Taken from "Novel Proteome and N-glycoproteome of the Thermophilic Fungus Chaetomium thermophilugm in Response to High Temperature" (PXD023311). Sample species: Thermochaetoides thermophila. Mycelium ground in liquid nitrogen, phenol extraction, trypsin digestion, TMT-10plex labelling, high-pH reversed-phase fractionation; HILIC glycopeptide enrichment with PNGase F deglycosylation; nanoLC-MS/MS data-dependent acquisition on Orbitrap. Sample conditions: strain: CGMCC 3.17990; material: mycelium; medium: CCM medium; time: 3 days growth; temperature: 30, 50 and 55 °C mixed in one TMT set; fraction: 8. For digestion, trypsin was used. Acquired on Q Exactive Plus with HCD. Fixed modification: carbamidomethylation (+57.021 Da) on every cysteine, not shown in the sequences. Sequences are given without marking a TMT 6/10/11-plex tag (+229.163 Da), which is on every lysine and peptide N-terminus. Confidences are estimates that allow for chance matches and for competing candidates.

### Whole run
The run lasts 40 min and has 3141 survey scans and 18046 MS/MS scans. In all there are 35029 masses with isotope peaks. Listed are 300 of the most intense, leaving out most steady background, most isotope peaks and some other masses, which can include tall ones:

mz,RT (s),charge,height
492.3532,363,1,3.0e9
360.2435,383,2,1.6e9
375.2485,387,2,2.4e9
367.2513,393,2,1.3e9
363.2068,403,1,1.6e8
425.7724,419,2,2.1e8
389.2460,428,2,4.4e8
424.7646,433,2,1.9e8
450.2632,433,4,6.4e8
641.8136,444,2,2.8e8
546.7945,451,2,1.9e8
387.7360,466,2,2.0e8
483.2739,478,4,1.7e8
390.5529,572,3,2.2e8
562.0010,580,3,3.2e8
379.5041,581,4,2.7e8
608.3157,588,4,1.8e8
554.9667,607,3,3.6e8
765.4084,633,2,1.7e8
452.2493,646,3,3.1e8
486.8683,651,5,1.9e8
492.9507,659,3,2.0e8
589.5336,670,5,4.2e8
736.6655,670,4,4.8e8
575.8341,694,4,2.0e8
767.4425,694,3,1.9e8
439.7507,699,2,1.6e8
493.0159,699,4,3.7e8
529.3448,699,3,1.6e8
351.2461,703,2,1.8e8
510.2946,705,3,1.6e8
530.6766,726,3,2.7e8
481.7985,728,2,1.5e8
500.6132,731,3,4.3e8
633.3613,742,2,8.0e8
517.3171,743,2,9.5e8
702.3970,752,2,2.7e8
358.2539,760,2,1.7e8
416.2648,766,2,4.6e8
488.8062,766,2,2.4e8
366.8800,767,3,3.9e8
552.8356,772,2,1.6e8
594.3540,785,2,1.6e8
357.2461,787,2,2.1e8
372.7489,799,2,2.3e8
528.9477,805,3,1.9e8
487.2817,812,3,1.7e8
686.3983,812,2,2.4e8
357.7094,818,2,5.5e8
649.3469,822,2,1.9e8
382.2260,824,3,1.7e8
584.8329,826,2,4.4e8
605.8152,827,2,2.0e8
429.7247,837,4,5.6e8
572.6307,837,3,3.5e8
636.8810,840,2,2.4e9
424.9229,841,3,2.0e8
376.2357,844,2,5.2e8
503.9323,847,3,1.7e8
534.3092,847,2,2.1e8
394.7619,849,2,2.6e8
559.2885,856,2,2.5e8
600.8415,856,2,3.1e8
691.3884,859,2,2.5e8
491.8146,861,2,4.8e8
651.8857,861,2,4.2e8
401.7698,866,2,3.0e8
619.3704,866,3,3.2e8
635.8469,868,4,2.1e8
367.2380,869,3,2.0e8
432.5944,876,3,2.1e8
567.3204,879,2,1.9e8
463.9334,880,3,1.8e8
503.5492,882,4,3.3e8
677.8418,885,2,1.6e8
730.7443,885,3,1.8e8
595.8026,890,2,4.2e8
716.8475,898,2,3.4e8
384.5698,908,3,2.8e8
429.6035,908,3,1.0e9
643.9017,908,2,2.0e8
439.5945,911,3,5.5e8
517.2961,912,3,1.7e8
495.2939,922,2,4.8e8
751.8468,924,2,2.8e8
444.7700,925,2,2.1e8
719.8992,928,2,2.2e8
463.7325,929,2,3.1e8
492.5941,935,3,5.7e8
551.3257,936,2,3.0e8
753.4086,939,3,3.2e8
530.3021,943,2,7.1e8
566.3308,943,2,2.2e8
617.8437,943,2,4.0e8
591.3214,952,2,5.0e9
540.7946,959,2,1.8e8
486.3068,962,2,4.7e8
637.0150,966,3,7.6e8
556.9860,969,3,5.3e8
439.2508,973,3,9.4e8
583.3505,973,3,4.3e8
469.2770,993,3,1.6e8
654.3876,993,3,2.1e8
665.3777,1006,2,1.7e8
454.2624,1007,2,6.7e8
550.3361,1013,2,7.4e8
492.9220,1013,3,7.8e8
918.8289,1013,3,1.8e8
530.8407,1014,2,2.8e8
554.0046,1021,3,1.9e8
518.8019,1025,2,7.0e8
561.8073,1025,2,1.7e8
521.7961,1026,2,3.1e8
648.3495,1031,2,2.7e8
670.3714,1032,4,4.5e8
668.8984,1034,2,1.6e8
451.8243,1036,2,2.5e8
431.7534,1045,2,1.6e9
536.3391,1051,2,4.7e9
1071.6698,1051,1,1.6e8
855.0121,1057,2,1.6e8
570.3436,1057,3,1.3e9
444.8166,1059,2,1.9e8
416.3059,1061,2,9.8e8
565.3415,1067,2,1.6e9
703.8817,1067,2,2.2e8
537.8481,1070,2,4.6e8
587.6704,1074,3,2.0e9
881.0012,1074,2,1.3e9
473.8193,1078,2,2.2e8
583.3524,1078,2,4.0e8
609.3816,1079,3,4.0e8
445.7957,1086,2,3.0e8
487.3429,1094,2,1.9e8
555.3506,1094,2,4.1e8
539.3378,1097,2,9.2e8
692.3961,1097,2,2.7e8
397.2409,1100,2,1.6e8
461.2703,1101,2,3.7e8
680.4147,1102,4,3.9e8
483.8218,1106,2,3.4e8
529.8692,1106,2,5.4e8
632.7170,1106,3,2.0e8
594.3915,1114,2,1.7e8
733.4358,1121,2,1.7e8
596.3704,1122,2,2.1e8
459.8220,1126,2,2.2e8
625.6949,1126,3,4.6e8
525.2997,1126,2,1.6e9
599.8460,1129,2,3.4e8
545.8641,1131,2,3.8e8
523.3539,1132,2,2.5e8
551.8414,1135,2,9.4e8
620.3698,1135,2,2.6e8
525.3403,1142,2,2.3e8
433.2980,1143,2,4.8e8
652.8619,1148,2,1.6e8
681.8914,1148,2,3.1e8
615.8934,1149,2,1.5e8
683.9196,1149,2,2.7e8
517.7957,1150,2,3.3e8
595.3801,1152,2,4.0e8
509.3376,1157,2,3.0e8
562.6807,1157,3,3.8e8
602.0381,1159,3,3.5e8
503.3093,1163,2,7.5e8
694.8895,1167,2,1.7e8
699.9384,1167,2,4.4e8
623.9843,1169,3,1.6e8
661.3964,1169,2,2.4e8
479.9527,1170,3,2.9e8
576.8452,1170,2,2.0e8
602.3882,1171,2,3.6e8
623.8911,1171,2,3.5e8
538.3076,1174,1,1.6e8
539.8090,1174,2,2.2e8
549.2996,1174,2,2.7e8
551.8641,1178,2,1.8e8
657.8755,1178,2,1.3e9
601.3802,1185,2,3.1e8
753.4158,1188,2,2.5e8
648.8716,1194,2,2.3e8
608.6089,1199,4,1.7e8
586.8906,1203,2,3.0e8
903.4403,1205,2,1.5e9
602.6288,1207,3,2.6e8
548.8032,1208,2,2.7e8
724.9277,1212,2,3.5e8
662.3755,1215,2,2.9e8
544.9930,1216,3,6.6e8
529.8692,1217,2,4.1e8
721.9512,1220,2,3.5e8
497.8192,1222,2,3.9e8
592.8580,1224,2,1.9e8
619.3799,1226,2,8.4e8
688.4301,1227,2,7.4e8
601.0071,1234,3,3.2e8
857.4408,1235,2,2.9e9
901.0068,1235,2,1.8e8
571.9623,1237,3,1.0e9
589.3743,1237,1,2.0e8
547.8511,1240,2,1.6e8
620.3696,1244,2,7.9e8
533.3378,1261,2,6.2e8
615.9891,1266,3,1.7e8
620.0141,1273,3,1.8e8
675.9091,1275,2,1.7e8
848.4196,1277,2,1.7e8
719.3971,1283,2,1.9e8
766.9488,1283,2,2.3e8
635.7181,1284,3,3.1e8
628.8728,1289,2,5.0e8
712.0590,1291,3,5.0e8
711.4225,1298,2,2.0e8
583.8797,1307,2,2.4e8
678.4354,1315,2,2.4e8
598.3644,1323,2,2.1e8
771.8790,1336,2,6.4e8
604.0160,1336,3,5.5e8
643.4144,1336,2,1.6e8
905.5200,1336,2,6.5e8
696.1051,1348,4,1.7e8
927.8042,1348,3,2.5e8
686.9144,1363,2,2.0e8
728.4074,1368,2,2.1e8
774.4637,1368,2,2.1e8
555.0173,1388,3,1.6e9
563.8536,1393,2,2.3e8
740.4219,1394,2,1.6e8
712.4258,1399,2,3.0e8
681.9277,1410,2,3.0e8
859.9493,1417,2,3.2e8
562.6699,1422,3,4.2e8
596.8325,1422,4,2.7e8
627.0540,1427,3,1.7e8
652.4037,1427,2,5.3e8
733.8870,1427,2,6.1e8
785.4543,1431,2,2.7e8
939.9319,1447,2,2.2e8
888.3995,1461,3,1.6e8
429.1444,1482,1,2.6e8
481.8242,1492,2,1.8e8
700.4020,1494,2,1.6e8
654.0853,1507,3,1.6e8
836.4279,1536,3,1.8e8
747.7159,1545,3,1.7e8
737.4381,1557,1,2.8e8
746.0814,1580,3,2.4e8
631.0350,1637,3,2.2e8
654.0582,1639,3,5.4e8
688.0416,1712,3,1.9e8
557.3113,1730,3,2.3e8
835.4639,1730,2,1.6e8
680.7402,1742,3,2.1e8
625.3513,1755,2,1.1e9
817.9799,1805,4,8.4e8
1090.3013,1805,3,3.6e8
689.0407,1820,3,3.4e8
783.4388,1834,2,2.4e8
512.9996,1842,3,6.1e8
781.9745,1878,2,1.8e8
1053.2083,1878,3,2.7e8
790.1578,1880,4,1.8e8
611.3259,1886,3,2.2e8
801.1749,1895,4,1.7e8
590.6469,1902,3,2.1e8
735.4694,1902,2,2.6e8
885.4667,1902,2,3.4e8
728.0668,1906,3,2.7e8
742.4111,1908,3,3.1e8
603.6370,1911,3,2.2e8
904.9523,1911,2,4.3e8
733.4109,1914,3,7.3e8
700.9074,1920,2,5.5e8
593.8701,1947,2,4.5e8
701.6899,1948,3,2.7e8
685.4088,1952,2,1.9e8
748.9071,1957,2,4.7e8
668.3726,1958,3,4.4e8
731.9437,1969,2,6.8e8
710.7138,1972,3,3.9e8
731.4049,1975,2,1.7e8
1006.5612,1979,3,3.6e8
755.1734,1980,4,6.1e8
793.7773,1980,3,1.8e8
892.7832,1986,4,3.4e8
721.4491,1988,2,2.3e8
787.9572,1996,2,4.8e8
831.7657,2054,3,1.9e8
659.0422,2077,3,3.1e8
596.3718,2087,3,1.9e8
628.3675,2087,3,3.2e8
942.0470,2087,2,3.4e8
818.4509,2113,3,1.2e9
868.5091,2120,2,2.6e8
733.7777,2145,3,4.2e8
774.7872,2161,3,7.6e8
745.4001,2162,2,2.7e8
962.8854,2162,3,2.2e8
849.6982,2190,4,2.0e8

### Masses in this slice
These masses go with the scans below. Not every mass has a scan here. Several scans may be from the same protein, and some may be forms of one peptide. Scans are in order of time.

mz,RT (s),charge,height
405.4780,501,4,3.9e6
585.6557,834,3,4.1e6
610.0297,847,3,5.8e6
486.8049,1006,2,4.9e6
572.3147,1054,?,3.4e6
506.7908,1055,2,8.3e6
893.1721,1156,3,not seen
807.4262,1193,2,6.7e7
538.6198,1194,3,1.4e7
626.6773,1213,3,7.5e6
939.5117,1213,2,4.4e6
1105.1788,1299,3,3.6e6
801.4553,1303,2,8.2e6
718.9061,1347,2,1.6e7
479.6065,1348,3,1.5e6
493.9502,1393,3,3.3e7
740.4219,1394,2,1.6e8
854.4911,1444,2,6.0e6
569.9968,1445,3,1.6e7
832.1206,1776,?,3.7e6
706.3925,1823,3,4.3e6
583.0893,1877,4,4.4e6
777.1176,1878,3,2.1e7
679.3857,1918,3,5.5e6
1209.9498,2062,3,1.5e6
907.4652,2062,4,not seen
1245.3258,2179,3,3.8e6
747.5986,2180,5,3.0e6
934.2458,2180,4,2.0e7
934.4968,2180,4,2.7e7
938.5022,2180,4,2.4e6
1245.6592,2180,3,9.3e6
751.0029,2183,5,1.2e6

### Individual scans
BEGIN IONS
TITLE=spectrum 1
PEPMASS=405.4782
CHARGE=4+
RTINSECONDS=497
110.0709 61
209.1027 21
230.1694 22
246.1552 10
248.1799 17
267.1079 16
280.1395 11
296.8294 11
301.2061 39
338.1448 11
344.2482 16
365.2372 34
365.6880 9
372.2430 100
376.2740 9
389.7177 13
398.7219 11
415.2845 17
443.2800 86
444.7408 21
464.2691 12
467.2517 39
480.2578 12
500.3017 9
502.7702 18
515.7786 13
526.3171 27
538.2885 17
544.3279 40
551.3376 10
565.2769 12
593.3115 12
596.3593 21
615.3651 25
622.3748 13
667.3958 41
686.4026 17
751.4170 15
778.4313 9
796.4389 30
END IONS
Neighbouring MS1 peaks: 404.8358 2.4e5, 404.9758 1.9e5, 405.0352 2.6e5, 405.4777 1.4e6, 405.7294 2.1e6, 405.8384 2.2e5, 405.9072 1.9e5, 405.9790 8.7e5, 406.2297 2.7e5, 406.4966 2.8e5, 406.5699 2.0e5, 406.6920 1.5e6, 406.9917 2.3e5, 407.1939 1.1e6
Rank 1: no reliable match

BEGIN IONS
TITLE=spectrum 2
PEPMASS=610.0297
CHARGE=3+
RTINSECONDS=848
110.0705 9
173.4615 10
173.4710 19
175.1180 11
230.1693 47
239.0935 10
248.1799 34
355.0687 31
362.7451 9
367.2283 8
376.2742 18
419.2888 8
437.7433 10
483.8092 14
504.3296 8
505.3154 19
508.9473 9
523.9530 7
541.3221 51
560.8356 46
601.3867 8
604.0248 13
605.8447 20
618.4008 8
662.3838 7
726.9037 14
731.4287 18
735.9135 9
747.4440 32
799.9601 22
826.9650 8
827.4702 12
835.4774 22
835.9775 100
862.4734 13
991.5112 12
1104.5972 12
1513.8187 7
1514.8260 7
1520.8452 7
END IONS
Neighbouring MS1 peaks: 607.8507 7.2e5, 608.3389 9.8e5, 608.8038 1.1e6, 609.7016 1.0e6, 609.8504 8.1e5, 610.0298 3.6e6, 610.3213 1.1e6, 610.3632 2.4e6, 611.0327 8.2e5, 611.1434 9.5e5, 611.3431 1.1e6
Rank 1: HKIEDELEK (99%)
From: 14-3-3 domain-containing protein (CTHT_0054160, G0SBN0, Chaetomium thermophilum)
Annotated peaks:
imm. H: 110.0705
tag ion: 230.1693
b2++: 362.7451
b1+: 367.2283
y1+: 376.2742
b3++: 419.2888
b4++: 483.8092
y2+: 505.3154
b5++: 541.3221
precursor-H2O+++: 604.0248
b6++: 605.8447
y3+: 618.4008
b7++: 662.3838
b8++: 726.9037
y8++: 731.4287
y4+: 747.4440
y5+: 862.4734
y6+: 991.5112
y7+: 1104.5972

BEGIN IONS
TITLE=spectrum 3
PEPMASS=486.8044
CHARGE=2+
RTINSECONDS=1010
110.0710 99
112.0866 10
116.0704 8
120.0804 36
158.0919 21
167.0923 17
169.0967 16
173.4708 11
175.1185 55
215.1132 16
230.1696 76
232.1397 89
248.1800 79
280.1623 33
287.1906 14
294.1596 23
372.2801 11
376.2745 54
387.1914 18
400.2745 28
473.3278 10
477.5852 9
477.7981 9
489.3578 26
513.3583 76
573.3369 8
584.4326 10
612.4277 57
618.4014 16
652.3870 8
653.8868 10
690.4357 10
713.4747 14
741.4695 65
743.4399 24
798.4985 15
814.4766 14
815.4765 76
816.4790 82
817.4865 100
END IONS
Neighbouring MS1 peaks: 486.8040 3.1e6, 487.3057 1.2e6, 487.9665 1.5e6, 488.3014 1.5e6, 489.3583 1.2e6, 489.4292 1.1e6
Rank 1: GLLVEGR (99%)
From: Ribosome assembly protein 1 (CTHT_0026940, G0S6U8, Chaetomium thermophilum)
Annotated peaks:
imm. R-NH3: 112.0866
y1-NH3+: 158.0919
y1+: 175.1185
y2-NH3+: 215.1132
tag ion: 230.1696
y2+: 232.1397
b1+: 287.1906
a2+: 372.2801
b2+: 400.2745
precursor-H2O++: 477.7981
b3+: 513.3583
y5+: 573.3369
a4+: 584.4326
b4+: 612.4277
a5+: 713.4747
b5+: 741.4695

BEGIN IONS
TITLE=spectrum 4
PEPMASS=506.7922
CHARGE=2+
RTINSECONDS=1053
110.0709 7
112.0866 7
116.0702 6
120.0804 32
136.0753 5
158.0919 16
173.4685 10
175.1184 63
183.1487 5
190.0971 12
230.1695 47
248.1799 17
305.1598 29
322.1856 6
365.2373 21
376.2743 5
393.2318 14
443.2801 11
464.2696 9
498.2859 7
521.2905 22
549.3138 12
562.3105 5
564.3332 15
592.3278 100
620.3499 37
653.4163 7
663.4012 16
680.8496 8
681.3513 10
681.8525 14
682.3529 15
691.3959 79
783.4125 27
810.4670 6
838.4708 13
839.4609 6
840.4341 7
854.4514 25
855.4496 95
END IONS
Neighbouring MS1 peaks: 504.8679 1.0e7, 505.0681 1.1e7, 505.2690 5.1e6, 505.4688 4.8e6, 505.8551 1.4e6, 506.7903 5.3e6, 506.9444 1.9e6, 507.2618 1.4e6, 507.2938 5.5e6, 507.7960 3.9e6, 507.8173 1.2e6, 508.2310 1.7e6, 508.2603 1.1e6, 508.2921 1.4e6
Rank 1: YAGAVFR (99%)
From: SMP-30/Gluconolactonase/LRE-like region domain-containing protein (CTHT_0024290, G0S5C2, Chaetomium thermophilum)
Annotated peaks:
imm. R-NH3: 112.0866
imm. F: 120.0804
imm. Y: 136.0753
y1-NH3+: 158.0919
y1+: 175.1184
tag ion: 230.1695
y2-NH3+: 305.1598
y2+: 322.1856
a1+: 365.2373
b1+: 393.2318
b2+: 464.2696
b3+: 521.2905
y5+: 549.3138
a4+: 564.3332
b4+: 592.3278
y6+: 620.3499
a5+: 663.4012
b5+: 691.3959
a6+: 810.4670
b6+: 838.4708

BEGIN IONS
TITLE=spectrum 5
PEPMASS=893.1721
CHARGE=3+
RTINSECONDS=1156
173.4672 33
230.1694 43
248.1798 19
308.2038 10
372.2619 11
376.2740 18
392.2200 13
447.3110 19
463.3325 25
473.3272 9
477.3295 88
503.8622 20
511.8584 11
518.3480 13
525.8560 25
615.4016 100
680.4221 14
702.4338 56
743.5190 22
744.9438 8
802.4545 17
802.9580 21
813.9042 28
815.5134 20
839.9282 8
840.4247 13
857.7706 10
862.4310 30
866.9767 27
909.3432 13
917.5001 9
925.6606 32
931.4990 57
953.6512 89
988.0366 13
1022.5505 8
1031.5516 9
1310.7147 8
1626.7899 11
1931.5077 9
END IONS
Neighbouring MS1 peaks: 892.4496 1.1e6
Rank 1: GVKPLPPPDEDEELSPAAK isolated at M+1 (99%)
From: RNA cytidine acetyltransferase (NAT10, G0S273, Chaetomium thermophilum)
Annotated peaks:
tag ion: 230.1694
y4++: 308.2038
b3++: 372.2619
y1+: 376.2740
y2+: 447.3110
b5++: 477.3295
y3+: 518.3480
b6++: 525.8560
y4+: 615.4016
b9++: 680.4221
y5+: 702.4338
b3+: 743.5190
b10++: 744.9438
b11++: 802.4545
b11++ M+1: 802.9580
y13++: 813.9042
y6+: 815.5134
y14++: 862.4310
b12++: 866.9767
a5+: 925.6606
b13++: 931.4990
b5+: 953.6512
b14++: 988.0366
b15-H2O++: 1022.5505
b15++: 1031.5516
y13+: 1626.7899

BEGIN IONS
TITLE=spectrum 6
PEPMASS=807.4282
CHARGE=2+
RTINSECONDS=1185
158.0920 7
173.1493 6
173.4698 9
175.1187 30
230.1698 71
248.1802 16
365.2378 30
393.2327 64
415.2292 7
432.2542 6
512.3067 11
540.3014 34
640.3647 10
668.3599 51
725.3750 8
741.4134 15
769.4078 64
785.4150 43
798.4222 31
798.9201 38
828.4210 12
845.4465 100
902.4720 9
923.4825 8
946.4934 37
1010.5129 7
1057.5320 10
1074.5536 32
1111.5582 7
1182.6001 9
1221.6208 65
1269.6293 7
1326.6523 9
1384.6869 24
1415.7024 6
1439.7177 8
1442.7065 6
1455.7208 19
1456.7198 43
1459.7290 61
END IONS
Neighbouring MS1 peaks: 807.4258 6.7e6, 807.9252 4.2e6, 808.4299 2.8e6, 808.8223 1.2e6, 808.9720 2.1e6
Rank 1: YFQTPGSTASGLR (99%)
From: Protein YOP1 (CTHT_0028320, G0S7J1, Chaetomium thermophilum)
Annotated peaks:
y1-NH3+: 158.0920
y1+: 175.1187
tag ion: 230.1698
a1+: 365.2378
b1+: 393.2327
y4-NH3+: 415.2292
y4+: 432.2542
a2+: 512.3067
b2+: 540.3014
a3+: 640.3647
b3+: 668.3599
a4+: 741.4134
b4+: 769.4078
precursor-H2O++: 798.4222
precursor-NH3++: 798.9201
y9-NH3+: 828.4210
y9+: 845.4465
b6+: 923.4825
y10+: 946.4934
b7+: 1010.5129
y11-NH3+: 1057.5320
y11+: 1074.5536
b8+: 1111.5582
b9+: 1182.6001
y12+: 1221.6208
b10+: 1269.6293
b11+: 1326.6523

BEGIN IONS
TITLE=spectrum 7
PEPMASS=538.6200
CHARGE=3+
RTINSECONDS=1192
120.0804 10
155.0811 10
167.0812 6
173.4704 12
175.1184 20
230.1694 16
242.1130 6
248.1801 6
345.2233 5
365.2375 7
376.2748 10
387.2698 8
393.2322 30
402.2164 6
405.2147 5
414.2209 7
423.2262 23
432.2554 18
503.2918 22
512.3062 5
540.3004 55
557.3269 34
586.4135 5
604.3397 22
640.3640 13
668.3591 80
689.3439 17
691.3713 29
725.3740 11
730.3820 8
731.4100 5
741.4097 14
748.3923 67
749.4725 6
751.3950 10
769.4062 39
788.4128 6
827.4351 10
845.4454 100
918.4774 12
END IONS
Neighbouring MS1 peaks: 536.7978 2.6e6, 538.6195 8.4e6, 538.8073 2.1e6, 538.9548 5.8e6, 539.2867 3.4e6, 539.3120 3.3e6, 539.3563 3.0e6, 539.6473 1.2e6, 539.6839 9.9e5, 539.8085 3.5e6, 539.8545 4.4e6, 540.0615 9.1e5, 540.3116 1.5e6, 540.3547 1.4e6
Same neutral mass as scan 6, in a different charge state and at about the same time. Recurring here: scan 6's b1+, b2+, b3+, b4+, y1+, y4+ and y9+.
Rank 1: YFQTPGSTASGLR (99%)
From: Protein YOP1 (CTHT_0028320, G0S7J1, Chaetomium thermophilum)
Annotated peaks:
imm. F: 120.0804
internal PG: 155.0811
y1+: 175.1184
tag ion: 230.1694
internal PGS: 242.1130
y3+: 345.2233
a1+: 365.2375
b1+: 393.2322
y9-H2O++: 414.2209
y9++: 423.2262
y4+: 432.2554
y5+: 503.2918
a2+: 512.3062
b2+: 540.3004
y6+: 604.3397
a3+: 640.3640
b3+: 668.3591
y7+: 691.3713
y8-H2O+: 730.3820
a4+: 741.4097
y8+: 748.3923
b4-H2O+: 751.3950
b4+: 769.4062
y9-H2O+: 827.4351
y9+: 845.4454

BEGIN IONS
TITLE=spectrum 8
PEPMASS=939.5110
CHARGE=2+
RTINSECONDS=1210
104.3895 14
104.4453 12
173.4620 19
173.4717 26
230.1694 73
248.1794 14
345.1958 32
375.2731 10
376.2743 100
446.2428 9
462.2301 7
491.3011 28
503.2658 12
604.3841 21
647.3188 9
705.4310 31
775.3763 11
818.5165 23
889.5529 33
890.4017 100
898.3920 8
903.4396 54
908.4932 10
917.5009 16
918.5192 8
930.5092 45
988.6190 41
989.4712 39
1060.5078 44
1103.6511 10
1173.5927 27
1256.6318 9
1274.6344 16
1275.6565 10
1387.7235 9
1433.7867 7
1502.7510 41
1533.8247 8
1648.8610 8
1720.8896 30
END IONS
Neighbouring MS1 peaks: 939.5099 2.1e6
Rank 1: DTGGSQDVALTIDK (99%)
From: Uncharacterized protein (CTHT_0057800, G0SCM9, Chaetomium thermophilum)
Annotated peaks:
tag ion: 230.1694
b1+: 345.1958
y1+: 376.2743
b2+: 446.2428
y2+: 491.3011
b3+: 503.2658
y3+: 604.3841
b5+: 647.3188
y4+: 705.4310
b6+: 775.3763
y5+: 818.5165
y6+: 889.5529
b7+: 890.4017
precursor-H2O++: 930.5092
y7+: 988.6190
b8+: 989.4712
b9+: 1060.5078
y8+: 1103.6511
b10+: 1173.5927
b11-H2O+: 1256.6318
b11+: 1274.6344
b12+: 1387.7235
b13+: 1502.7510
y13+: 1533.8247

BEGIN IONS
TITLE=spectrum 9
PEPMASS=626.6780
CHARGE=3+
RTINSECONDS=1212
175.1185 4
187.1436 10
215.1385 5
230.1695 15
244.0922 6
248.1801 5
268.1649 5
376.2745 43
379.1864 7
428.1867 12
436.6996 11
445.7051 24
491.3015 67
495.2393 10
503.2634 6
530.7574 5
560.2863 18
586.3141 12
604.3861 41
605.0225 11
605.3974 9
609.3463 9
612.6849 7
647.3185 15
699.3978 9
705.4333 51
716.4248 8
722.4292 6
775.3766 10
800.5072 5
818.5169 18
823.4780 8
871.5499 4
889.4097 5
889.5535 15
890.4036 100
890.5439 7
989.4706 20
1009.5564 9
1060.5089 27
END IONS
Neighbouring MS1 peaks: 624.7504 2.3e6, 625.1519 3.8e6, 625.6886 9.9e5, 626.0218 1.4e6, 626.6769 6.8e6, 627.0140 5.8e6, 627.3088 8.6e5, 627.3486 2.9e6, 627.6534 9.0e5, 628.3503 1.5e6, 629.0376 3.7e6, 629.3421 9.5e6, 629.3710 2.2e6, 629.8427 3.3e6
Same neutral mass as scan 8, in a different charge state and at about the same time. Shared peaks include scan 8's b8+, b9+, y1+, y2+, y3+, y4+, y5+ and y6+.
Rank 1: DTGGSQDVALTIDK (99%)
From: Uncharacterized protein (CTHT_0057800, G0SCM9, Chaetomium thermophilum)
Annotated peaks:
internal LT-CO: 187.1436
internal LT: 215.1385
tag ion: 230.1695
internal QD: 244.0922
y1+: 376.2745
y2+: 491.3015
b3+: 503.2634
b4+: 560.2863
y3+: 604.3861
b5+: 647.3185
y4+: 705.4333
b6+: 775.3766
y5-H2O+: 800.5072
y5+: 818.5169
y6-H2O+: 871.5499
y6+: 889.5535
b7+: 890.4036
b8+: 989.4706
b9+: 1060.5089

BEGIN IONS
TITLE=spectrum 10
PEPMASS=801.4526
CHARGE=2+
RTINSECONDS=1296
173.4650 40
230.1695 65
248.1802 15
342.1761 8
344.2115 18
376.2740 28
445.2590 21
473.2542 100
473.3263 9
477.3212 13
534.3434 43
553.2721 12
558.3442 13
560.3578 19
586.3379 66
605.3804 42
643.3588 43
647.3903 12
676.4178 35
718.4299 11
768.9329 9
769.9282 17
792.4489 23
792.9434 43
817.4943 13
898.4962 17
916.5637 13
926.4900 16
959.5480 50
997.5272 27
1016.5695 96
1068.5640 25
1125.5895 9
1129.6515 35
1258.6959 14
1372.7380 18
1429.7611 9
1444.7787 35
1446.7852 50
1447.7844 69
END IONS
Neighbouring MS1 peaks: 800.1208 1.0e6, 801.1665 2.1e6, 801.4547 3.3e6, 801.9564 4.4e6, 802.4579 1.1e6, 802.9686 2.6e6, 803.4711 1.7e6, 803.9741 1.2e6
Rank 1: NEIGPWAAGTK (99%)
From: Proline dehydrogenase (CTHT_0074640, G0SI62, Chaetomium thermophilum)
Annotated peaks:
tag ion: 230.1695
b1+: 344.2115
y1+: 376.2740
a2+: 445.2590
b2+: 473.2542
y2+: 477.3212
y3+: 534.3434
a3+: 558.3442
b3+: 586.3379
y4+: 605.3804
b4+: 643.3588
y5+: 676.4178
precursor-H2O++: 792.4489
precursor-NH3++: 792.9434
a6+: 898.4962
b6+: 926.4900
y7+: 959.5480
b7+: 997.5272
y8+: 1016.5695
b8+: 1068.5640
b9+: 1125.5895
y9+: 1129.6515
y10+: 1258.6959

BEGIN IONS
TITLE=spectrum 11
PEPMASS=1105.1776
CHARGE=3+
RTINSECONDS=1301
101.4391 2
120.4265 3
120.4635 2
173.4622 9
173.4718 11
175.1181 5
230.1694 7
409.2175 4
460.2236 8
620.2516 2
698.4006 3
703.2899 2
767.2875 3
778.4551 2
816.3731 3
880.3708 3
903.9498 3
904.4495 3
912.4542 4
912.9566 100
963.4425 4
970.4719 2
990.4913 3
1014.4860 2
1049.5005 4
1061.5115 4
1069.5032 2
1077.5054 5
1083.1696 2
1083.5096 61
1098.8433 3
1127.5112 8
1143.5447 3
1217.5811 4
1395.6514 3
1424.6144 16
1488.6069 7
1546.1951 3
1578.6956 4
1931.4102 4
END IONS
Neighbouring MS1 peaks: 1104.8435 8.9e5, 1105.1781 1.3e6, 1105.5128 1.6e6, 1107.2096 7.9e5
Rank 1: DDCM(ox)LFSTASDPQKDCQSTIEAYR isolated at M+1 (90%)
From: Putative DNA binding protein (CTHT_0057050, G0SCF7, Chaetomium thermophilum)
Annotated peaks:
y1+: 175.1181
tag ion: 230.1694
y3+: 409.2175
b2+: 460.2236
b3+: 620.2516
internal DPQK: 698.4006
b4-CH4SO+: 703.2899
b4+: 767.2875
b5-CH4SO+: 816.3731
b5+: 880.3708
y13-H2O++: 903.9498
y13-NH3++: 904.4495
y13++: 912.9566
b6-CH4SO+: 963.4425
y14++: 970.4719
y16++: 1049.5005
precursor-CH4SO+++: 1083.5096
precursor-H2O+++: 1098.8433
y9+: 1127.5112
y18++: 1143.5447
b11-CH4SO+: 1424.6144
b11+: 1488.6069

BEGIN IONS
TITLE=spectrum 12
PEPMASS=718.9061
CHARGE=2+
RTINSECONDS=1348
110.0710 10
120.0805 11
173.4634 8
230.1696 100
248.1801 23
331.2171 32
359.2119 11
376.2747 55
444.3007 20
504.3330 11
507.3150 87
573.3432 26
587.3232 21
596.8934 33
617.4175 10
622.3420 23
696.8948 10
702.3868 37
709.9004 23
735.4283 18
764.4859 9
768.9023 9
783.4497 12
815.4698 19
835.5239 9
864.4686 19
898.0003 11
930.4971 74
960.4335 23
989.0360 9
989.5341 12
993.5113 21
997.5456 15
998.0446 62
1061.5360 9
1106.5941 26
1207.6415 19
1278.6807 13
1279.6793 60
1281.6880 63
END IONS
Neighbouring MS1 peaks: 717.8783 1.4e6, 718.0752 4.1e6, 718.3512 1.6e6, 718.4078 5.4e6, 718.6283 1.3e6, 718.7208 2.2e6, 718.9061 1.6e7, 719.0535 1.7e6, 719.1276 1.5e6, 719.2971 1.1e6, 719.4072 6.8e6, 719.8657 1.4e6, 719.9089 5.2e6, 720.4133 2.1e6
Rank 1: TLEEIDMK (99%)
From: Uncharacterized protein (CTHT_0057800, G0SCM9, Chaetomium thermophilum)
Annotated peaks:
tag ion: 230.1696
b1+: 331.2171
y4-H2O++: 359.2119
y1+: 376.2747
b2+: 444.3007
y2+: 507.3150
b3+: 573.3432
y3+: 622.3420
b4+: 702.3868
precursor-H2O++: 709.9004
y4+: 735.4283
b5+: 815.4698
y5+: 864.4686
b6+: 930.4971
y6+: 993.5113
b7+: 1061.5360
y7+: 1106.5941
Apparently also in the isolation window: ELDEEDKAFLQK (3+), giving y2+ 504.3330, b3+ 587.3232, y3+ 617.4175, y4+ 764.4859, y5+ 835.5239, b6+ 960.4335

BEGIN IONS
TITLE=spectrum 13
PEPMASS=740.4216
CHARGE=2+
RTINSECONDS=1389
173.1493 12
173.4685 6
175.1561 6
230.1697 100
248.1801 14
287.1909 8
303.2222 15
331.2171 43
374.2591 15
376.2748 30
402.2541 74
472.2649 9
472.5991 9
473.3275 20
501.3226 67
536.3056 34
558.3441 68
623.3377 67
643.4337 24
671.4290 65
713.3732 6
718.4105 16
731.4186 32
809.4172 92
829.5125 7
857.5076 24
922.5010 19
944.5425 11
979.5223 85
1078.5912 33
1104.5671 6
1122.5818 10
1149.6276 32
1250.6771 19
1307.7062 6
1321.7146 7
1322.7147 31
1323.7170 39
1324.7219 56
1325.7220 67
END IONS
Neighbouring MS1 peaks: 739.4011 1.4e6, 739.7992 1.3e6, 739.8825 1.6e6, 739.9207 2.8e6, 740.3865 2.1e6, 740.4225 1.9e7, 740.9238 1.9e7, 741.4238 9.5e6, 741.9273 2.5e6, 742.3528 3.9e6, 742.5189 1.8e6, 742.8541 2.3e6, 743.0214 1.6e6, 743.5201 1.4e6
Rank 1: TAVGIWSCK (99%)
From: 60S ribosomal protein L43-like protein (CTHT_0026110, G0S6B0, Chaetomium thermophilum)
Annotated peaks:
tag ion: 230.1697
a1+: 303.2222
b1+: 331.2171
a2+: 374.2591
y1+: 376.2748
b2+: 402.2541
a3+: 473.3275
b3+: 501.3226
y2+: 536.3056
b4+: 558.3441
y3+: 623.3377
a5+: 643.4337
b5+: 671.4290
precursor-H2O++: 731.4186
y4+: 809.4172
a6+: 829.5125
b6+: 857.5076
y5+: 922.5010
b7+: 944.5425
y6+: 979.5223
y7+: 1078.5912
b8+: 1104.5671
y8+: 1149.6276

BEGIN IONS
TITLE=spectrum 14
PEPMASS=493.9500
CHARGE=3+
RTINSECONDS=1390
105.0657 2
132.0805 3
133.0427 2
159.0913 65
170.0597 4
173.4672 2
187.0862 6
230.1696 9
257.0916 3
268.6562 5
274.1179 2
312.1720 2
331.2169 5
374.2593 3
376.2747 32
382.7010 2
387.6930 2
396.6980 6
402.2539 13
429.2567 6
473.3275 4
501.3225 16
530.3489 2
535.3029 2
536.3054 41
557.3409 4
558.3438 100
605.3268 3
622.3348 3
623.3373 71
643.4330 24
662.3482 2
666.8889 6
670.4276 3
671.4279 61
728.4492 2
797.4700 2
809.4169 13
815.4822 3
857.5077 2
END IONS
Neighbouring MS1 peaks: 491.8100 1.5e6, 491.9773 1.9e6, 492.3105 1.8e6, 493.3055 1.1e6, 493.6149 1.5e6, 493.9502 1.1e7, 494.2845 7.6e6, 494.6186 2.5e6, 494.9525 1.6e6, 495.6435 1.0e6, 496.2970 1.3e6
Same neutral mass as scan 13, in a different charge state and at about the same time. Recurring here: that scan's b3+, b4+, b5+, b6+, y1+, y2+, y3+ and y4+.
Rank 1: TAVGIWSCK (99%)
From: 60S ribosomal protein L43-like protein (CTHT_0026110, G0S6B0, Chaetomium thermophilum)
Annotated peaks:
imm. C(cam): 133.0427
imm. W: 159.0913
tag ion: 230.1696
y2++: 268.6562
internal WS: 274.1179
y3++: 312.1720
b1+: 331.2169
a2+: 374.2593
y1+: 376.2747
y4-NH3++: 396.6980
b2+: 402.2539
a3+: 473.3275
b3+: 501.3225
a4+: 530.3489
y2+: 536.3054
b4+: 558.3438
y3-H2O+: 605.3268
y3+: 623.3373
a5+: 643.4330
b5+: 671.4279
y4+: 809.4169
b6+: 857.5077

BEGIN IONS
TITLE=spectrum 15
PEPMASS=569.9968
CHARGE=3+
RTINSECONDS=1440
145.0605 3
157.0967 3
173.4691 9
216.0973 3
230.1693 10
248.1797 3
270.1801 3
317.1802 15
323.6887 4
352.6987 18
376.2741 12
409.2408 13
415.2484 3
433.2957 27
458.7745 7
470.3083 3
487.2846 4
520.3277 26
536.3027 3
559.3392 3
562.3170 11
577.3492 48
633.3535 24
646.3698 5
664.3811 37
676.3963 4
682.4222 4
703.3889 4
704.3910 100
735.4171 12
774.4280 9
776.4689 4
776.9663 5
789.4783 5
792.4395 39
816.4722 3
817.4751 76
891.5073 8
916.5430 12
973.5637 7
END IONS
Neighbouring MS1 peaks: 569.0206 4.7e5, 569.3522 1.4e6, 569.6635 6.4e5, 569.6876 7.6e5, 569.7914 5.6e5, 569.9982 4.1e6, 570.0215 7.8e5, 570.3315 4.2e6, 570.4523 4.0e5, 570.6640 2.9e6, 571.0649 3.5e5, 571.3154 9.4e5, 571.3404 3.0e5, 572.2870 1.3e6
Rank 1: GQFAALVGASGSGK (99%)
From: Uncharacterized protein (CTHT_0057800, G0SCM9, Chaetomium thermophilum)
Annotated peaks:
internal SG: 145.0605
internal VG: 157.0967
internal GAS: 216.0973
tag ion: 230.1693
internal LVG: 270.1801
y5-H2O++: 323.6887
y1+: 376.2741
b2+: 415.2484
y2+: 433.2957
y3+: 520.3277
y4-H2O+: 559.3392
b3+: 562.3170
y4+: 577.3492
b4+: 633.3535
y5-H2O+: 646.3698
y5+: 664.3811
a5+: 676.3963
b5+: 704.3910
y6+: 735.4171
y7-H2O+: 774.4280
a6+: 789.4783
y7+: 792.4395
b6+: 817.4751
y8+: 891.5073
b7+: 916.5430
b8+: 973.5637

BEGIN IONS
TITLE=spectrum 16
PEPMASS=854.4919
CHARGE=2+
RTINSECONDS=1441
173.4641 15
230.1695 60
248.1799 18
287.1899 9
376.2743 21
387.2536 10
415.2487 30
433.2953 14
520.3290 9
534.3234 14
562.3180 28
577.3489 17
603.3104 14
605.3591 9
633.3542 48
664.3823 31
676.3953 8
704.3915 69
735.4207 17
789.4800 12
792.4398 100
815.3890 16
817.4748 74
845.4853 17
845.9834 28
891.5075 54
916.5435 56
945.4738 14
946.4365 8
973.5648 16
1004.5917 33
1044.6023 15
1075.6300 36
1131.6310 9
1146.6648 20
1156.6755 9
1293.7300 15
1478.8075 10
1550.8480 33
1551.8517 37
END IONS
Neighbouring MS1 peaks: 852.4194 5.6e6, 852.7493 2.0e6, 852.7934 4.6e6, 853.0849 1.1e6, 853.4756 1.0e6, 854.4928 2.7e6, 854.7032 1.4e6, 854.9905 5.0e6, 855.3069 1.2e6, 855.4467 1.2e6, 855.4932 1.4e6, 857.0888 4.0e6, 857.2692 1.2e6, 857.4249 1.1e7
The same neutral mass as scan 15, at another charge and at about the same time. Recurring here: scan 15's y1+, y2+, y3+, y4+, y5+, y6+, y7+ and y8+.
Rank 1: GQFAALVGASGSGK (99%)
From: Uncharacterized protein (CTHT_0057800, G0SCM9, Chaetomium thermophilum)
Annotated peaks:
tag ion: 230.1695
b1+: 287.1899
y1+: 376.2743
a2+: 387.2536
b2+: 415.2487
y2+: 433.2953
y3+: 520.3290
a3+: 534.3234
b3+: 562.3180
y4+: 577.3489
a4+: 605.3591
b4+: 633.3542
y5+: 664.3823
a5+: 676.3953
b5+: 704.3915
y6+: 735.4207
a6+: 789.4800
y7+: 792.4398
b6+: 817.4748
precursor-H2O++: 845.4853
precursor-NH3++: 845.9834
y8+: 891.5075
b7+: 916.5435
b8+: 973.5648
y9+: 1004.5917
b9+: 1044.6023
y10+: 1075.6300
b10+: 1131.6310
y11+: 1146.6648
y12+: 1293.7300

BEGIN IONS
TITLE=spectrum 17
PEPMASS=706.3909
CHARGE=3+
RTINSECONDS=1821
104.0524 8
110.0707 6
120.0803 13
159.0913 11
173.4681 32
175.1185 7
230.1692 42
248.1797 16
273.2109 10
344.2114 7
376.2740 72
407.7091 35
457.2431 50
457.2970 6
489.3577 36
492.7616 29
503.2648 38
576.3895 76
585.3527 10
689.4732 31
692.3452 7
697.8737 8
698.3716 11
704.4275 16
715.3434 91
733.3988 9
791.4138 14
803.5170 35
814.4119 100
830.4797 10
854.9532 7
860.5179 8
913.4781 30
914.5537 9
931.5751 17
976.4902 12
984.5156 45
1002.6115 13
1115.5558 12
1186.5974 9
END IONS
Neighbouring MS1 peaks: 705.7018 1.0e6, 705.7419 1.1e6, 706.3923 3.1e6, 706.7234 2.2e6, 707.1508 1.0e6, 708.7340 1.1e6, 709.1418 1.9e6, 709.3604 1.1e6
Rank 1: ASDPDVVAMAQNLSLK (99%)
From: Uncharacterized protein (CTHT_0070280, G0SHJ9, Chaetomium thermophilum)
Annotated peaks:
imm. M: 104.0524
tag ion: 230.1692
a1+: 273.2109
y1+: 376.2740
y2+: 489.3577
b3+: 503.2648
y3+: 576.3895
y4+: 689.4732
b5+: 715.3434
y5+: 803.5170
b6+: 814.4119
b7+: 913.4781
y6-NH3+: 914.5537
y6+: 931.5751
b8+: 984.5156
y7+: 1002.6115
b9+: 1115.5558
b10+: 1186.5974

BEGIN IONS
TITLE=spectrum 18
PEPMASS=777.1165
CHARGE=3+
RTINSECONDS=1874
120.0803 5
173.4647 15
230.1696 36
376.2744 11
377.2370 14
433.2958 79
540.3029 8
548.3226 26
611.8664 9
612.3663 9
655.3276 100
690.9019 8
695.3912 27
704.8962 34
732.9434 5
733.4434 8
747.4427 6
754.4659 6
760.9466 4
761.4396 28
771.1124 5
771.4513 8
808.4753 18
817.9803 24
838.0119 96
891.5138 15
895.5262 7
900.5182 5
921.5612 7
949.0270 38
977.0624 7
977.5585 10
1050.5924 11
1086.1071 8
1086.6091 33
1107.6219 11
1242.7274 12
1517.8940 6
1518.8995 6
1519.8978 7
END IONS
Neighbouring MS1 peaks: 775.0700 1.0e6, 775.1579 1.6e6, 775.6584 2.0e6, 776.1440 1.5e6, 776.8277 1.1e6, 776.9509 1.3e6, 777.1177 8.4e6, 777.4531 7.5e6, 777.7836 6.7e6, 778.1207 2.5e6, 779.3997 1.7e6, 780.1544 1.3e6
Rank 1: FYDPIKGEILFN(deam)GK (99%)
From: Uncharacterized protein (CTHT_0057800, G0SCM9, Chaetomium thermophilum)
Annotated peaks:
imm. F: 120.0803
tag ion: 230.1696
y1+: 376.2744
b1+: 377.2370
y2+: 433.2958
b2+: 540.3029
y3+: 548.3226
b6++: 611.8664
b6++ M+1: 612.3663
b3+: 655.3276
y4+: 695.3912
b8++: 704.8962
y9++: 732.9434
y9++ M+1: 733.4434
internal PIKGE: 754.4659
b9++: 761.4396
precursor-H2O+++: 771.1124
precursor-H2O+++ M+1: 771.4513
y5+: 808.4753
b10++: 817.9803
y11++: 838.0119
b11++: 891.5138
y12++: 895.5262
y6+: 921.5612
b12++: 949.0270
y13++: 977.0624
y13++ M+1: 977.5585
y7+: 1050.5924
y8+: 1107.6219

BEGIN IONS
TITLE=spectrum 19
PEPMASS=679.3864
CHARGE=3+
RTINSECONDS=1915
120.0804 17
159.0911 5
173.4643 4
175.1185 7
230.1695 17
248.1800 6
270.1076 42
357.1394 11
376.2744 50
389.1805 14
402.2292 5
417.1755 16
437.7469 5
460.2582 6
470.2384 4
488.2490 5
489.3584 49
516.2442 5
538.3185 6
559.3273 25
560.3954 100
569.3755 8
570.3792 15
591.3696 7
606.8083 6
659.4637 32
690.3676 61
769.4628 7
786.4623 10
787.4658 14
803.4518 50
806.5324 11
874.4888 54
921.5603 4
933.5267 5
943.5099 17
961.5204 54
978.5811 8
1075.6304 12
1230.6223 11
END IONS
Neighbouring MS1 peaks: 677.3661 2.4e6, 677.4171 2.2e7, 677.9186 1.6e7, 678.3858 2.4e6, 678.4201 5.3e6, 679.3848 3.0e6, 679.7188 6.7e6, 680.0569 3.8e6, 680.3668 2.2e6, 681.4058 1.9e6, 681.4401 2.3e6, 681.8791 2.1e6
Rank 1: ETVMLASPGDFVALK (99%)
From: Proline dehydrogenase (CTHT_0074640, G0SI62, Chaetomium thermophilum)
Annotated peaks:
imm. F: 120.0804
tag ion: 230.1695
internal PGD: 270.1076
internal SPGD: 357.1394
y1+: 376.2744
internal PGDF: 417.1755
b2+: 460.2582
y2+: 489.3584
internal PGDFV: 516.2442
y8++: 538.3185
b3+: 559.3273
y3+: 560.3954
y4+: 659.4637
b4+: 690.3676
b5+: 803.4518
y5+: 806.5324
b6+: 874.4888
y6+: 921.5603
a7+: 933.5267
b7-H2O+: 943.5099
b7+: 961.5204
y7+: 978.5811
y8+: 1075.6304
b10+: 1230.6223

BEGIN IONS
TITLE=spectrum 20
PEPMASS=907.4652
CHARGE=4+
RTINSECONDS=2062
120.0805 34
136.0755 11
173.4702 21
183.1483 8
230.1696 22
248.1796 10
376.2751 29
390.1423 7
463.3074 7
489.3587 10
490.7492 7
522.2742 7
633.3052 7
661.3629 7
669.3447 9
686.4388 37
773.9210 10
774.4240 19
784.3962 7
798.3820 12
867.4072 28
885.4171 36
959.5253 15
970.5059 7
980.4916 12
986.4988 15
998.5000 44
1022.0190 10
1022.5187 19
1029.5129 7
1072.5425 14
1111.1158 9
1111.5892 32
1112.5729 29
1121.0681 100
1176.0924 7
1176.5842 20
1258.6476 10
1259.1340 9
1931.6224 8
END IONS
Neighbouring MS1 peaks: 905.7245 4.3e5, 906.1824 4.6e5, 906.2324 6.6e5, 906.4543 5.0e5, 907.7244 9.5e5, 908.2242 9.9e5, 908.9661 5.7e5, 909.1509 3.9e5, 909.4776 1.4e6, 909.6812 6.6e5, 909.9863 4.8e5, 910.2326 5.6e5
Rank 1: EYFESILFQPTAYFDKDDNAIGQLTSR (99%)
From: Uncharacterized protein (CTHT_0057800, G0SCM9, Chaetomium thermophilum)
Annotated peaks:
imm. F: 120.0805
imm. Y: 136.0755
tag ion: 230.1696
b2+: 522.2742
y6+: 661.3629
b3+: 669.3447
y12++: 773.9210
y12++ M+1: 774.4240
b4+: 798.3820
b5-H2O+: 867.4072
b5+: 885.4171
y9+: 959.5253
a6+: 970.5059
b6-H2O+: 980.4916
y15++: 986.4988
b6+: 998.5000
y16++: 1022.0190
y16++ M+1: 1022.5187
y17++: 1072.5425
b7+: 1111.5892
y18++: 1121.0681
y19-H2O++: 1176.0924
y19-NH3++: 1176.5842
b8+: 1258.6476

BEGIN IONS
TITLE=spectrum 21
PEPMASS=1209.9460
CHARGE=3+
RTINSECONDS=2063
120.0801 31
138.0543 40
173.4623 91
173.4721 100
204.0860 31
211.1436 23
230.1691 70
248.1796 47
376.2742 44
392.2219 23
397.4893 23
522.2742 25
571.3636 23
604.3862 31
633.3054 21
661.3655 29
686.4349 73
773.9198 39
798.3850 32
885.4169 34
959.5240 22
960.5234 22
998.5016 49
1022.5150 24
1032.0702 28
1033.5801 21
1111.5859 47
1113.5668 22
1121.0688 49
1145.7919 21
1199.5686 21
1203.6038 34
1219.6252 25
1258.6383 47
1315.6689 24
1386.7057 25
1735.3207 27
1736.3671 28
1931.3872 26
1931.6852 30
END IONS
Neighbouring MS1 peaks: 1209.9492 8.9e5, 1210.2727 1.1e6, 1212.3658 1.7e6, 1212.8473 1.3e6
Rank 1: EYFESILFQPTAYFDKDDNAIGQLTSR isolated at M+1 (80%); EYFESILFQ(deam)PTAYFDKDDNAIGQLTSR (5%)
From: Uncharacterized protein (CTHT_0057800, G0SCM9, Chaetomium thermophilum)
Annotated peaks (top candidate):
imm. F: 120.0801
tag ion: 230.1691
b2+: 522.2742
y6+: 661.3655
y12++: 773.9198
b4+: 798.3850
b5+: 885.4169
y9+: 959.5240
y9+ M+1: 960.5234
b6+: 998.5016
b7+: 1111.5859
y18++: 1121.0688
precursor-H2O+++: 1203.6038
b16++: 1219.6252
b9+: 1386.7057

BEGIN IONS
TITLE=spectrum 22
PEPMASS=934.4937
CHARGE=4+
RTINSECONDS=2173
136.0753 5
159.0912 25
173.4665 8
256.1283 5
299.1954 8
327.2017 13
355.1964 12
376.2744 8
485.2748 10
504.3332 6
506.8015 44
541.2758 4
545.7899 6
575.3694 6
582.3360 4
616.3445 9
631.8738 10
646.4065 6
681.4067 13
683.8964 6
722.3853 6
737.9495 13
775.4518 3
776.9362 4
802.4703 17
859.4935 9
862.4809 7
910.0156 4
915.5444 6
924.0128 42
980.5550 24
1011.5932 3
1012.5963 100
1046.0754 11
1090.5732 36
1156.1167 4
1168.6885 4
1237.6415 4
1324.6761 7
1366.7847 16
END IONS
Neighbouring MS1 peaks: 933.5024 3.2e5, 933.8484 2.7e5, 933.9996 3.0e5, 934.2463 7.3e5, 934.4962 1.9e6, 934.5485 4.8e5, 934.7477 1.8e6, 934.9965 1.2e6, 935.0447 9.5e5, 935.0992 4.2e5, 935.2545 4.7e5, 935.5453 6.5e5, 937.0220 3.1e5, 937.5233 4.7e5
Rank 1: AAIRDPNPVVVLENELMYGVSFPMSEAAQK isolated at M+1 (99%)
From: Pyruvate dehydrogenase E1 component subunit beta, mitochondrial (CTHT_0006350, G0RYE0, Chaetomium thermophilum)
Annotated peaks:
imm. Y: 136.0753
y1+: 376.2744
y2+: 504.3332
y8++: 545.7899
y3+: 575.3694
b9++: 582.3360
b10++: 631.8738
y4+: 646.4065
b11++: 681.4067
b12++: 737.9495
y5+: 775.4518
b13++: 802.4703
b14++: 859.4935
y6+: 862.4809
b15++: 924.0128
b16++: 980.5550
b17++: 1046.0754
y8+: 1090.5732
b19++: 1156.1167
y9+: 1237.6415
y10+: 1324.6761

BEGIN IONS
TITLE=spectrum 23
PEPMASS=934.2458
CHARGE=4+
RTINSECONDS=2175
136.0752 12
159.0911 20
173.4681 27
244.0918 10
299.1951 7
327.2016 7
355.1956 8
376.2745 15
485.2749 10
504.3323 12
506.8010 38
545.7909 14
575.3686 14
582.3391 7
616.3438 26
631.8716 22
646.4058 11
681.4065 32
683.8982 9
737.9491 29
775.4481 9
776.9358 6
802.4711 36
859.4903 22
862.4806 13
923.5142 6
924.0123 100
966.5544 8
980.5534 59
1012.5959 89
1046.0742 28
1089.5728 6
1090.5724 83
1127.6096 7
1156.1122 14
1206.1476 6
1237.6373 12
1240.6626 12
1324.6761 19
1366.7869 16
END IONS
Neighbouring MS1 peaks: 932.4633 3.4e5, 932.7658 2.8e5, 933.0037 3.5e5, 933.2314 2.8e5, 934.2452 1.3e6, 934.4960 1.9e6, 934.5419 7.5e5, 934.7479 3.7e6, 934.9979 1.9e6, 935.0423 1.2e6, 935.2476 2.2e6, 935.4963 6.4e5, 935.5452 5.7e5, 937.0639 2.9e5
Rank 1: AAIRDPNPVVVLENELMYGVSFPMSEAAQK (99%)
From: Pyruvate dehydrogenase E1 component subunit beta, mitochondrial (CTHT_0006350, G0RYE0, Chaetomium thermophilum)
Annotated peaks:
imm. Y: 136.0752
internal EN: 244.0918
y1+: 376.2745
y2+: 504.3323
y8++: 545.7909
y3+: 575.3686
b9++: 582.3391
b10++: 631.8716
y4+: 646.4058
b11++: 681.4065
b12++: 737.9491
y5+: 775.4481
b13++: 802.4711
b14++: 859.4903
y6+: 862.4806
b15++: 924.0123
b16++: 980.5534
b17++: 1046.0742
y8+: 1090.5724
b18++: 1127.6096
b19++: 1156.1122
y9+: 1237.6373
b21-NH3++: 1240.6626
y10+: 1324.6761

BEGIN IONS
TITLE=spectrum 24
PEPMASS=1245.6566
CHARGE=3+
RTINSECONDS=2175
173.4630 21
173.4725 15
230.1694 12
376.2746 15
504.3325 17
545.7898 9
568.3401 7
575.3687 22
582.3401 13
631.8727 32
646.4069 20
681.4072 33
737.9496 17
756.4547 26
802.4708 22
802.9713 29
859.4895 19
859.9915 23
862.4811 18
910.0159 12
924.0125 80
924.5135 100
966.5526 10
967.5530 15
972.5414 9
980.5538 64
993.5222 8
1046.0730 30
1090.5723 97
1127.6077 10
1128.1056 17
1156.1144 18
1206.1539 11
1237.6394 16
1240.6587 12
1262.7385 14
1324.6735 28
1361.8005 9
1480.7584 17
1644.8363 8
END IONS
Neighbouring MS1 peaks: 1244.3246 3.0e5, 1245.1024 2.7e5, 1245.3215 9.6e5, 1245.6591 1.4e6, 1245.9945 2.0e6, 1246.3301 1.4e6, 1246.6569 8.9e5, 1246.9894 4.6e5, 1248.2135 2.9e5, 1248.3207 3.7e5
Rank 1: AAIRDPNPVVVLENELMYGVSFPMSEAAQK isolated at M+1 (85%)
From: Pyruvate dehydrogenase E1 component subunit beta, mitochondrial (CTHT_0006350, G0RYE0, Chaetomium thermophilum)
Annotated peaks:
tag ion: 230.1694
y1+: 376.2746
y2+: 504.3325
y8++: 545.7898
y3+: 575.3687
b9++: 582.3401
b10++: 631.8727
y4+: 646.4069
b11++: 681.4072
b12++: 737.9496
b5+: 756.4547
b13++: 802.4708
b13++ M+1: 802.9713
b14++: 859.4895
b14++ M+1: 859.9915
y6+: 862.4811
b15++: 924.0125
b15++ M+1: 924.5135
b7+: 967.5530
b16++: 980.5538
y7+: 993.5222
b17++: 1046.0730
y8+: 1090.5723
b18++: 1127.6077
b18++ M+1: 1128.1056
b19++: 1156.1144
y9+: 1237.6394
b21-NH3++: 1240.6587
b10+: 1262.7385
y10+: 1324.6735
b11+: 1361.8005
y12+: 1480.7584

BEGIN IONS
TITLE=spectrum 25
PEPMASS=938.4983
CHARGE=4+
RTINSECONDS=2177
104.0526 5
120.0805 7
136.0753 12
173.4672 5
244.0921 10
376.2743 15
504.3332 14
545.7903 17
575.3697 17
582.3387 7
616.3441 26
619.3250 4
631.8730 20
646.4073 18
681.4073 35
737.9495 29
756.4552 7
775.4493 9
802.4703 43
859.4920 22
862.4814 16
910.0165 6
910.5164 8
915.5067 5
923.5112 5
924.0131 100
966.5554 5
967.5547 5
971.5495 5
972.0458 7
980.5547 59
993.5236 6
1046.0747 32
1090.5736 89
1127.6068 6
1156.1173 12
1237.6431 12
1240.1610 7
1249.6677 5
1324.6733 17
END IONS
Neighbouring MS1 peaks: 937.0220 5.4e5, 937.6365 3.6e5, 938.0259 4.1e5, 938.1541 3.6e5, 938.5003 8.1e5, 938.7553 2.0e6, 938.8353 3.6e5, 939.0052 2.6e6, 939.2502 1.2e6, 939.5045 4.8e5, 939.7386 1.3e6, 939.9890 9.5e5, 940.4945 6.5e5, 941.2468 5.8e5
Rank 1: AAIRDPNPVVVLENELM(ox)YGVSFPMSEAAQK isolated at M+1 (99%)
From: Pyruvate dehydrogenase E1 component subunit beta, mitochondrial (CTHT_0006350, G0RYE0, Chaetomium thermophilum)
Annotated peaks:
imm. M: 104.0526
imm. F: 120.0805
imm. Y: 136.0753
internal EN: 244.0921
y1+: 376.2743
y2+: 504.3332
y8++: 545.7903
y3+: 575.3697
b9++: 582.3387
y9++: 619.3250
b10++: 631.8730
y4+: 646.4073
b11++: 681.4073
b12++: 737.9495
b5+: 756.4552
y5+: 775.4493
b13++: 802.4703
b14++: 859.4920
y6+: 862.4814
b15-NH3++: 915.5067
b15++: 924.0131
b7+: 967.5547
b16-H2O++: 971.5495
b16-NH3++: 972.0458
b16++: 980.5547
y7+: 993.5236
y8+: 1090.5736
y9+: 1237.6431
y10+: 1324.6733

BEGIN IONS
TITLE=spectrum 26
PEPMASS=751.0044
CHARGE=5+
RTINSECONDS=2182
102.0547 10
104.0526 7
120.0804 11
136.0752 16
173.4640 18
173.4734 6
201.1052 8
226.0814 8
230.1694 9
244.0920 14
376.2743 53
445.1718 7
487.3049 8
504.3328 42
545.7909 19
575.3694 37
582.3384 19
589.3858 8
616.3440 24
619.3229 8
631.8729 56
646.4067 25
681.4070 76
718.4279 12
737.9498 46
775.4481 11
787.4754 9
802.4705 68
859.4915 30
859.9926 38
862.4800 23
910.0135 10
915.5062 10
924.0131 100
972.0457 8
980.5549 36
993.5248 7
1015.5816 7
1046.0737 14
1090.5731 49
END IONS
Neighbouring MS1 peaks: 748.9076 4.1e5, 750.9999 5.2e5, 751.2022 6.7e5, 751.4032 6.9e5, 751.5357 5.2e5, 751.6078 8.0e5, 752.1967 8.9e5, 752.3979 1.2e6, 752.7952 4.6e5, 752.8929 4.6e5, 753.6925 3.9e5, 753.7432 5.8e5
Rank 1: AAIRDPNPVVVLENELM(ox)YGVSFPMSEAAQK isolated at M+1 (90%)
From: Pyruvate dehydrogenase E1 component subunit beta, mitochondrial (CTHT_0006350, G0RYE0, Chaetomium thermophilum)
Annotated peaks:
imm. E: 102.0547
imm. M: 104.0526
imm. F: 120.0804
imm. Y: 136.0752
internal EN-H2O: 226.0814
tag ion: 230.1694
internal EN: 244.0920
y1+: 376.2743
internal PMSE: 445.1718
y2-NH3+: 487.3049
y2+: 504.3328
y8++: 545.7909
y3+: 575.3694
b9++: 582.3384
y9++: 619.3229
b10++: 631.8729
y4+: 646.4067
b11++: 681.4070
b12++: 737.9498
y5+: 775.4481
b13++: 802.4705
b14++: 859.4915
b14++ M+1: 859.9926
y6+: 862.4800
b15-NH3++: 915.5062
b15++: 924.0131
b16-NH3++: 972.0457
b16++: 980.5549
y7+: 993.5248
y8+: 1090.5731

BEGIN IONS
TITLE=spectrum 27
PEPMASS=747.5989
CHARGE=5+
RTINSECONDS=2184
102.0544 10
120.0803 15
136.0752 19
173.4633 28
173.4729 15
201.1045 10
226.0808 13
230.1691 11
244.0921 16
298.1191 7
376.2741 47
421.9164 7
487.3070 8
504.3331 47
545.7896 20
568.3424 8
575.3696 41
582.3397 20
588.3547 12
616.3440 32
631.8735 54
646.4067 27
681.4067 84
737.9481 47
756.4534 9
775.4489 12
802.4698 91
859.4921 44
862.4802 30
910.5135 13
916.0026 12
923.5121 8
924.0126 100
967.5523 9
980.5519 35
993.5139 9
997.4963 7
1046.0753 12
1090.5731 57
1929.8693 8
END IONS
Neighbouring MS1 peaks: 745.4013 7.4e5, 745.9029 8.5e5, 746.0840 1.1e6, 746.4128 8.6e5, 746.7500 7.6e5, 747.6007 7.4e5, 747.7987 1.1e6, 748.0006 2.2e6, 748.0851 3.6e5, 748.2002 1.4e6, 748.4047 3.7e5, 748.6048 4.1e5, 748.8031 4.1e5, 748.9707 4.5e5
The same neutral mass as scan 23, in a different charge state and at about the same time. Recurring here: scan 23's y1+, y2+, y3+, y4+, y5+, y6+, y8+ and y8++.
Rank 1: AAIRDPNPVVVLENELMYGVSFPMSEAAQK (99%)
From: Pyruvate dehydrogenase E1 component subunit beta, mitochondrial (CTHT_0006350, G0RYE0, Chaetomium thermophilum)
Annotated peaks:
imm. E: 102.0544
imm. F: 120.0803
imm. Y: 136.0752
internal EN-H2O: 226.0808
tag ion: 230.1691
internal EN: 244.0921
y1+: 376.2741
y2-NH3+: 487.3070
y2+: 504.3331
y8++: 545.7896
y3+: 575.3696
b9++: 582.3397
b10++: 631.8735
y4+: 646.4067
b11++: 681.4067
b12++: 737.9481
b5+: 756.4534
y5+: 775.4489
b13++: 802.4698
b14++: 859.4921
y6+: 862.4802
b15++: 924.0126
b7+: 967.5523
b16++: 980.5519
y7+: 993.5139
b17++: 1046.0753
y8+: 1090.5731

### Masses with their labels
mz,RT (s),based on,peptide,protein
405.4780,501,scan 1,no label,-
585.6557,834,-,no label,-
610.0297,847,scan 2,HKIEDELEK,14-3-3 domain-containing protein (G0SBN0)
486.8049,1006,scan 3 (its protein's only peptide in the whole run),GLLVEGR,Ribosome assembly protein 1 (G0S6U8) (rests on one peptide)
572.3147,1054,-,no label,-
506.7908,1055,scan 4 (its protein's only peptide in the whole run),YAGAVFR,SMP-30/Gluconolactonase/LRE-like region domain-containing protein (G0S5C2) (rests on one peptide)
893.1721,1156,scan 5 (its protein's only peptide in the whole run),GVKPLPPPDEDEELSPAAK isolated at M+1,NAT10 (rests on one peptide)
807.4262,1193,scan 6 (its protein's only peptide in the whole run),YFQTPGSTASGLR,Protein YOP1 (G0S7J1) (rests on one peptide)
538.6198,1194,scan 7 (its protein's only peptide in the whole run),YFQTPGSTASGLR,Protein YOP1 (G0S7J1) (rests on one peptide)
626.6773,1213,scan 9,DTGGSQDVALTIDK,Uncharacterized protein (G0SCM9)
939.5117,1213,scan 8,DTGGSQDVALTIDK,Uncharacterized protein (G0SCM9)
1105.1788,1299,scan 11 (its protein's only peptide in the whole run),DDCM(ox)LFSTASDPQKDCQSTIEAYR isolated at M+1,Putative DNA binding protein (G0SCF7) (rests on one peptide)
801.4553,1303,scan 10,NEIGPWAAGTK,Proline dehydrogenase (G0SI62)
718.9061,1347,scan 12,TLEEIDMK,Uncharacterized protein (G0SCM9)
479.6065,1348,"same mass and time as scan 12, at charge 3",TLEEIDMK,Uncharacterized protein (G0SCM9)
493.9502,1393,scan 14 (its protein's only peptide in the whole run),TAVGIWSCK,60S ribosomal protein L43-like protein (G0S6B0) (rests on one peptide)
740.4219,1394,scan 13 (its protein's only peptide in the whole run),TAVGIWSCK,60S ribosomal protein L43-like protein (G0S6B0) (rests on one peptide)
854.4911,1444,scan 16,GQFAALVGASGSGK,Uncharacterized protein (G0SCM9)
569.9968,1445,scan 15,GQFAALVGASGSGK,Uncharacterized protein (G0SCM9)
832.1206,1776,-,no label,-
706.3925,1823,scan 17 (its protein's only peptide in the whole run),ASDPDVVAMAQNLSLK,Uncharacterized protein (G0SHJ9) (rests on one peptide)
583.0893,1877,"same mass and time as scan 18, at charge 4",FYDPIKGEILFN(deam)GK,Uncharacterized protein (G0SCM9)
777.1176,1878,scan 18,FYDPIKGEILFN(deam)GK,Uncharacterized protein (G0SCM9)
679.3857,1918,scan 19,ETVMLASPGDFVALK,Proline dehydrogenase (G0SI62)
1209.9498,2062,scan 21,EYFESILFQPTAYFDKDDNAIGQLTSR isolated at M+1 (uncertain),Uncharacterized protein (G0SCM9)
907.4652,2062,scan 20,EYFESILFQPTAYFDKDDNAIGQLTSR,Uncharacterized protein (G0SCM9)
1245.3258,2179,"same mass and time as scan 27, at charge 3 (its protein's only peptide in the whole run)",AAIRDPNPVVVLENELMYGVSFPMSEAAQK,CTHT_0006350 (rests on one peptide)
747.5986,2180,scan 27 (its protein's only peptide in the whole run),AAIRDPNPVVVLENELMYGVSFPMSEAAQK,CTHT_0006350 (rests on one peptide)
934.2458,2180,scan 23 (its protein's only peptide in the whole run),AAIRDPNPVVVLENELMYGVSFPMSEAAQK,CTHT_0006350 (rests on one peptide)
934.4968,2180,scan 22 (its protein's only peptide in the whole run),AAIRDPNPVVVLENELMYGVSFPMSEAAQK isolated at M+1,CTHT_0006350 (rests on one peptide)
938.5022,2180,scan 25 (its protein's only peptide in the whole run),AAIRDPNPVVVLENELM(ox)YGVSFPMSEAAQK isolated at M+1,CTHT_0006350 (rests on one peptide)
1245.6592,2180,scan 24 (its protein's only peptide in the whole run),AAIRDPNPVVVLENELMYGVSFPMSEAAQK isolated at M+1,CTHT_0006350 (rests on one peptide)
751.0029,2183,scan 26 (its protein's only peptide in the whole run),AAIRDPNPVVVLENELM(ox)YGVSFPMSEAAQK isolated at M+1,CTHT_0006350 (rests on one peptide)

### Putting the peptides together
- Scans 8, 9, 12, 15, 16, 18, 20 and 21: 5 peptides of Uncharacterized protein (CTHT_0057800, G0SCM9, Chaetomium thermophilum). These scans cover residues 8-21, 510-517, 836-862, 1108-1121 and 1131-1144 of its 1323 residues.
- Scans 10 and 19: 2 peptides of Proline dehydrogenase (CTHT_0074640, G0SI62, Chaetomium thermophilum). These scans cover residues 89-114 of its 387 residues.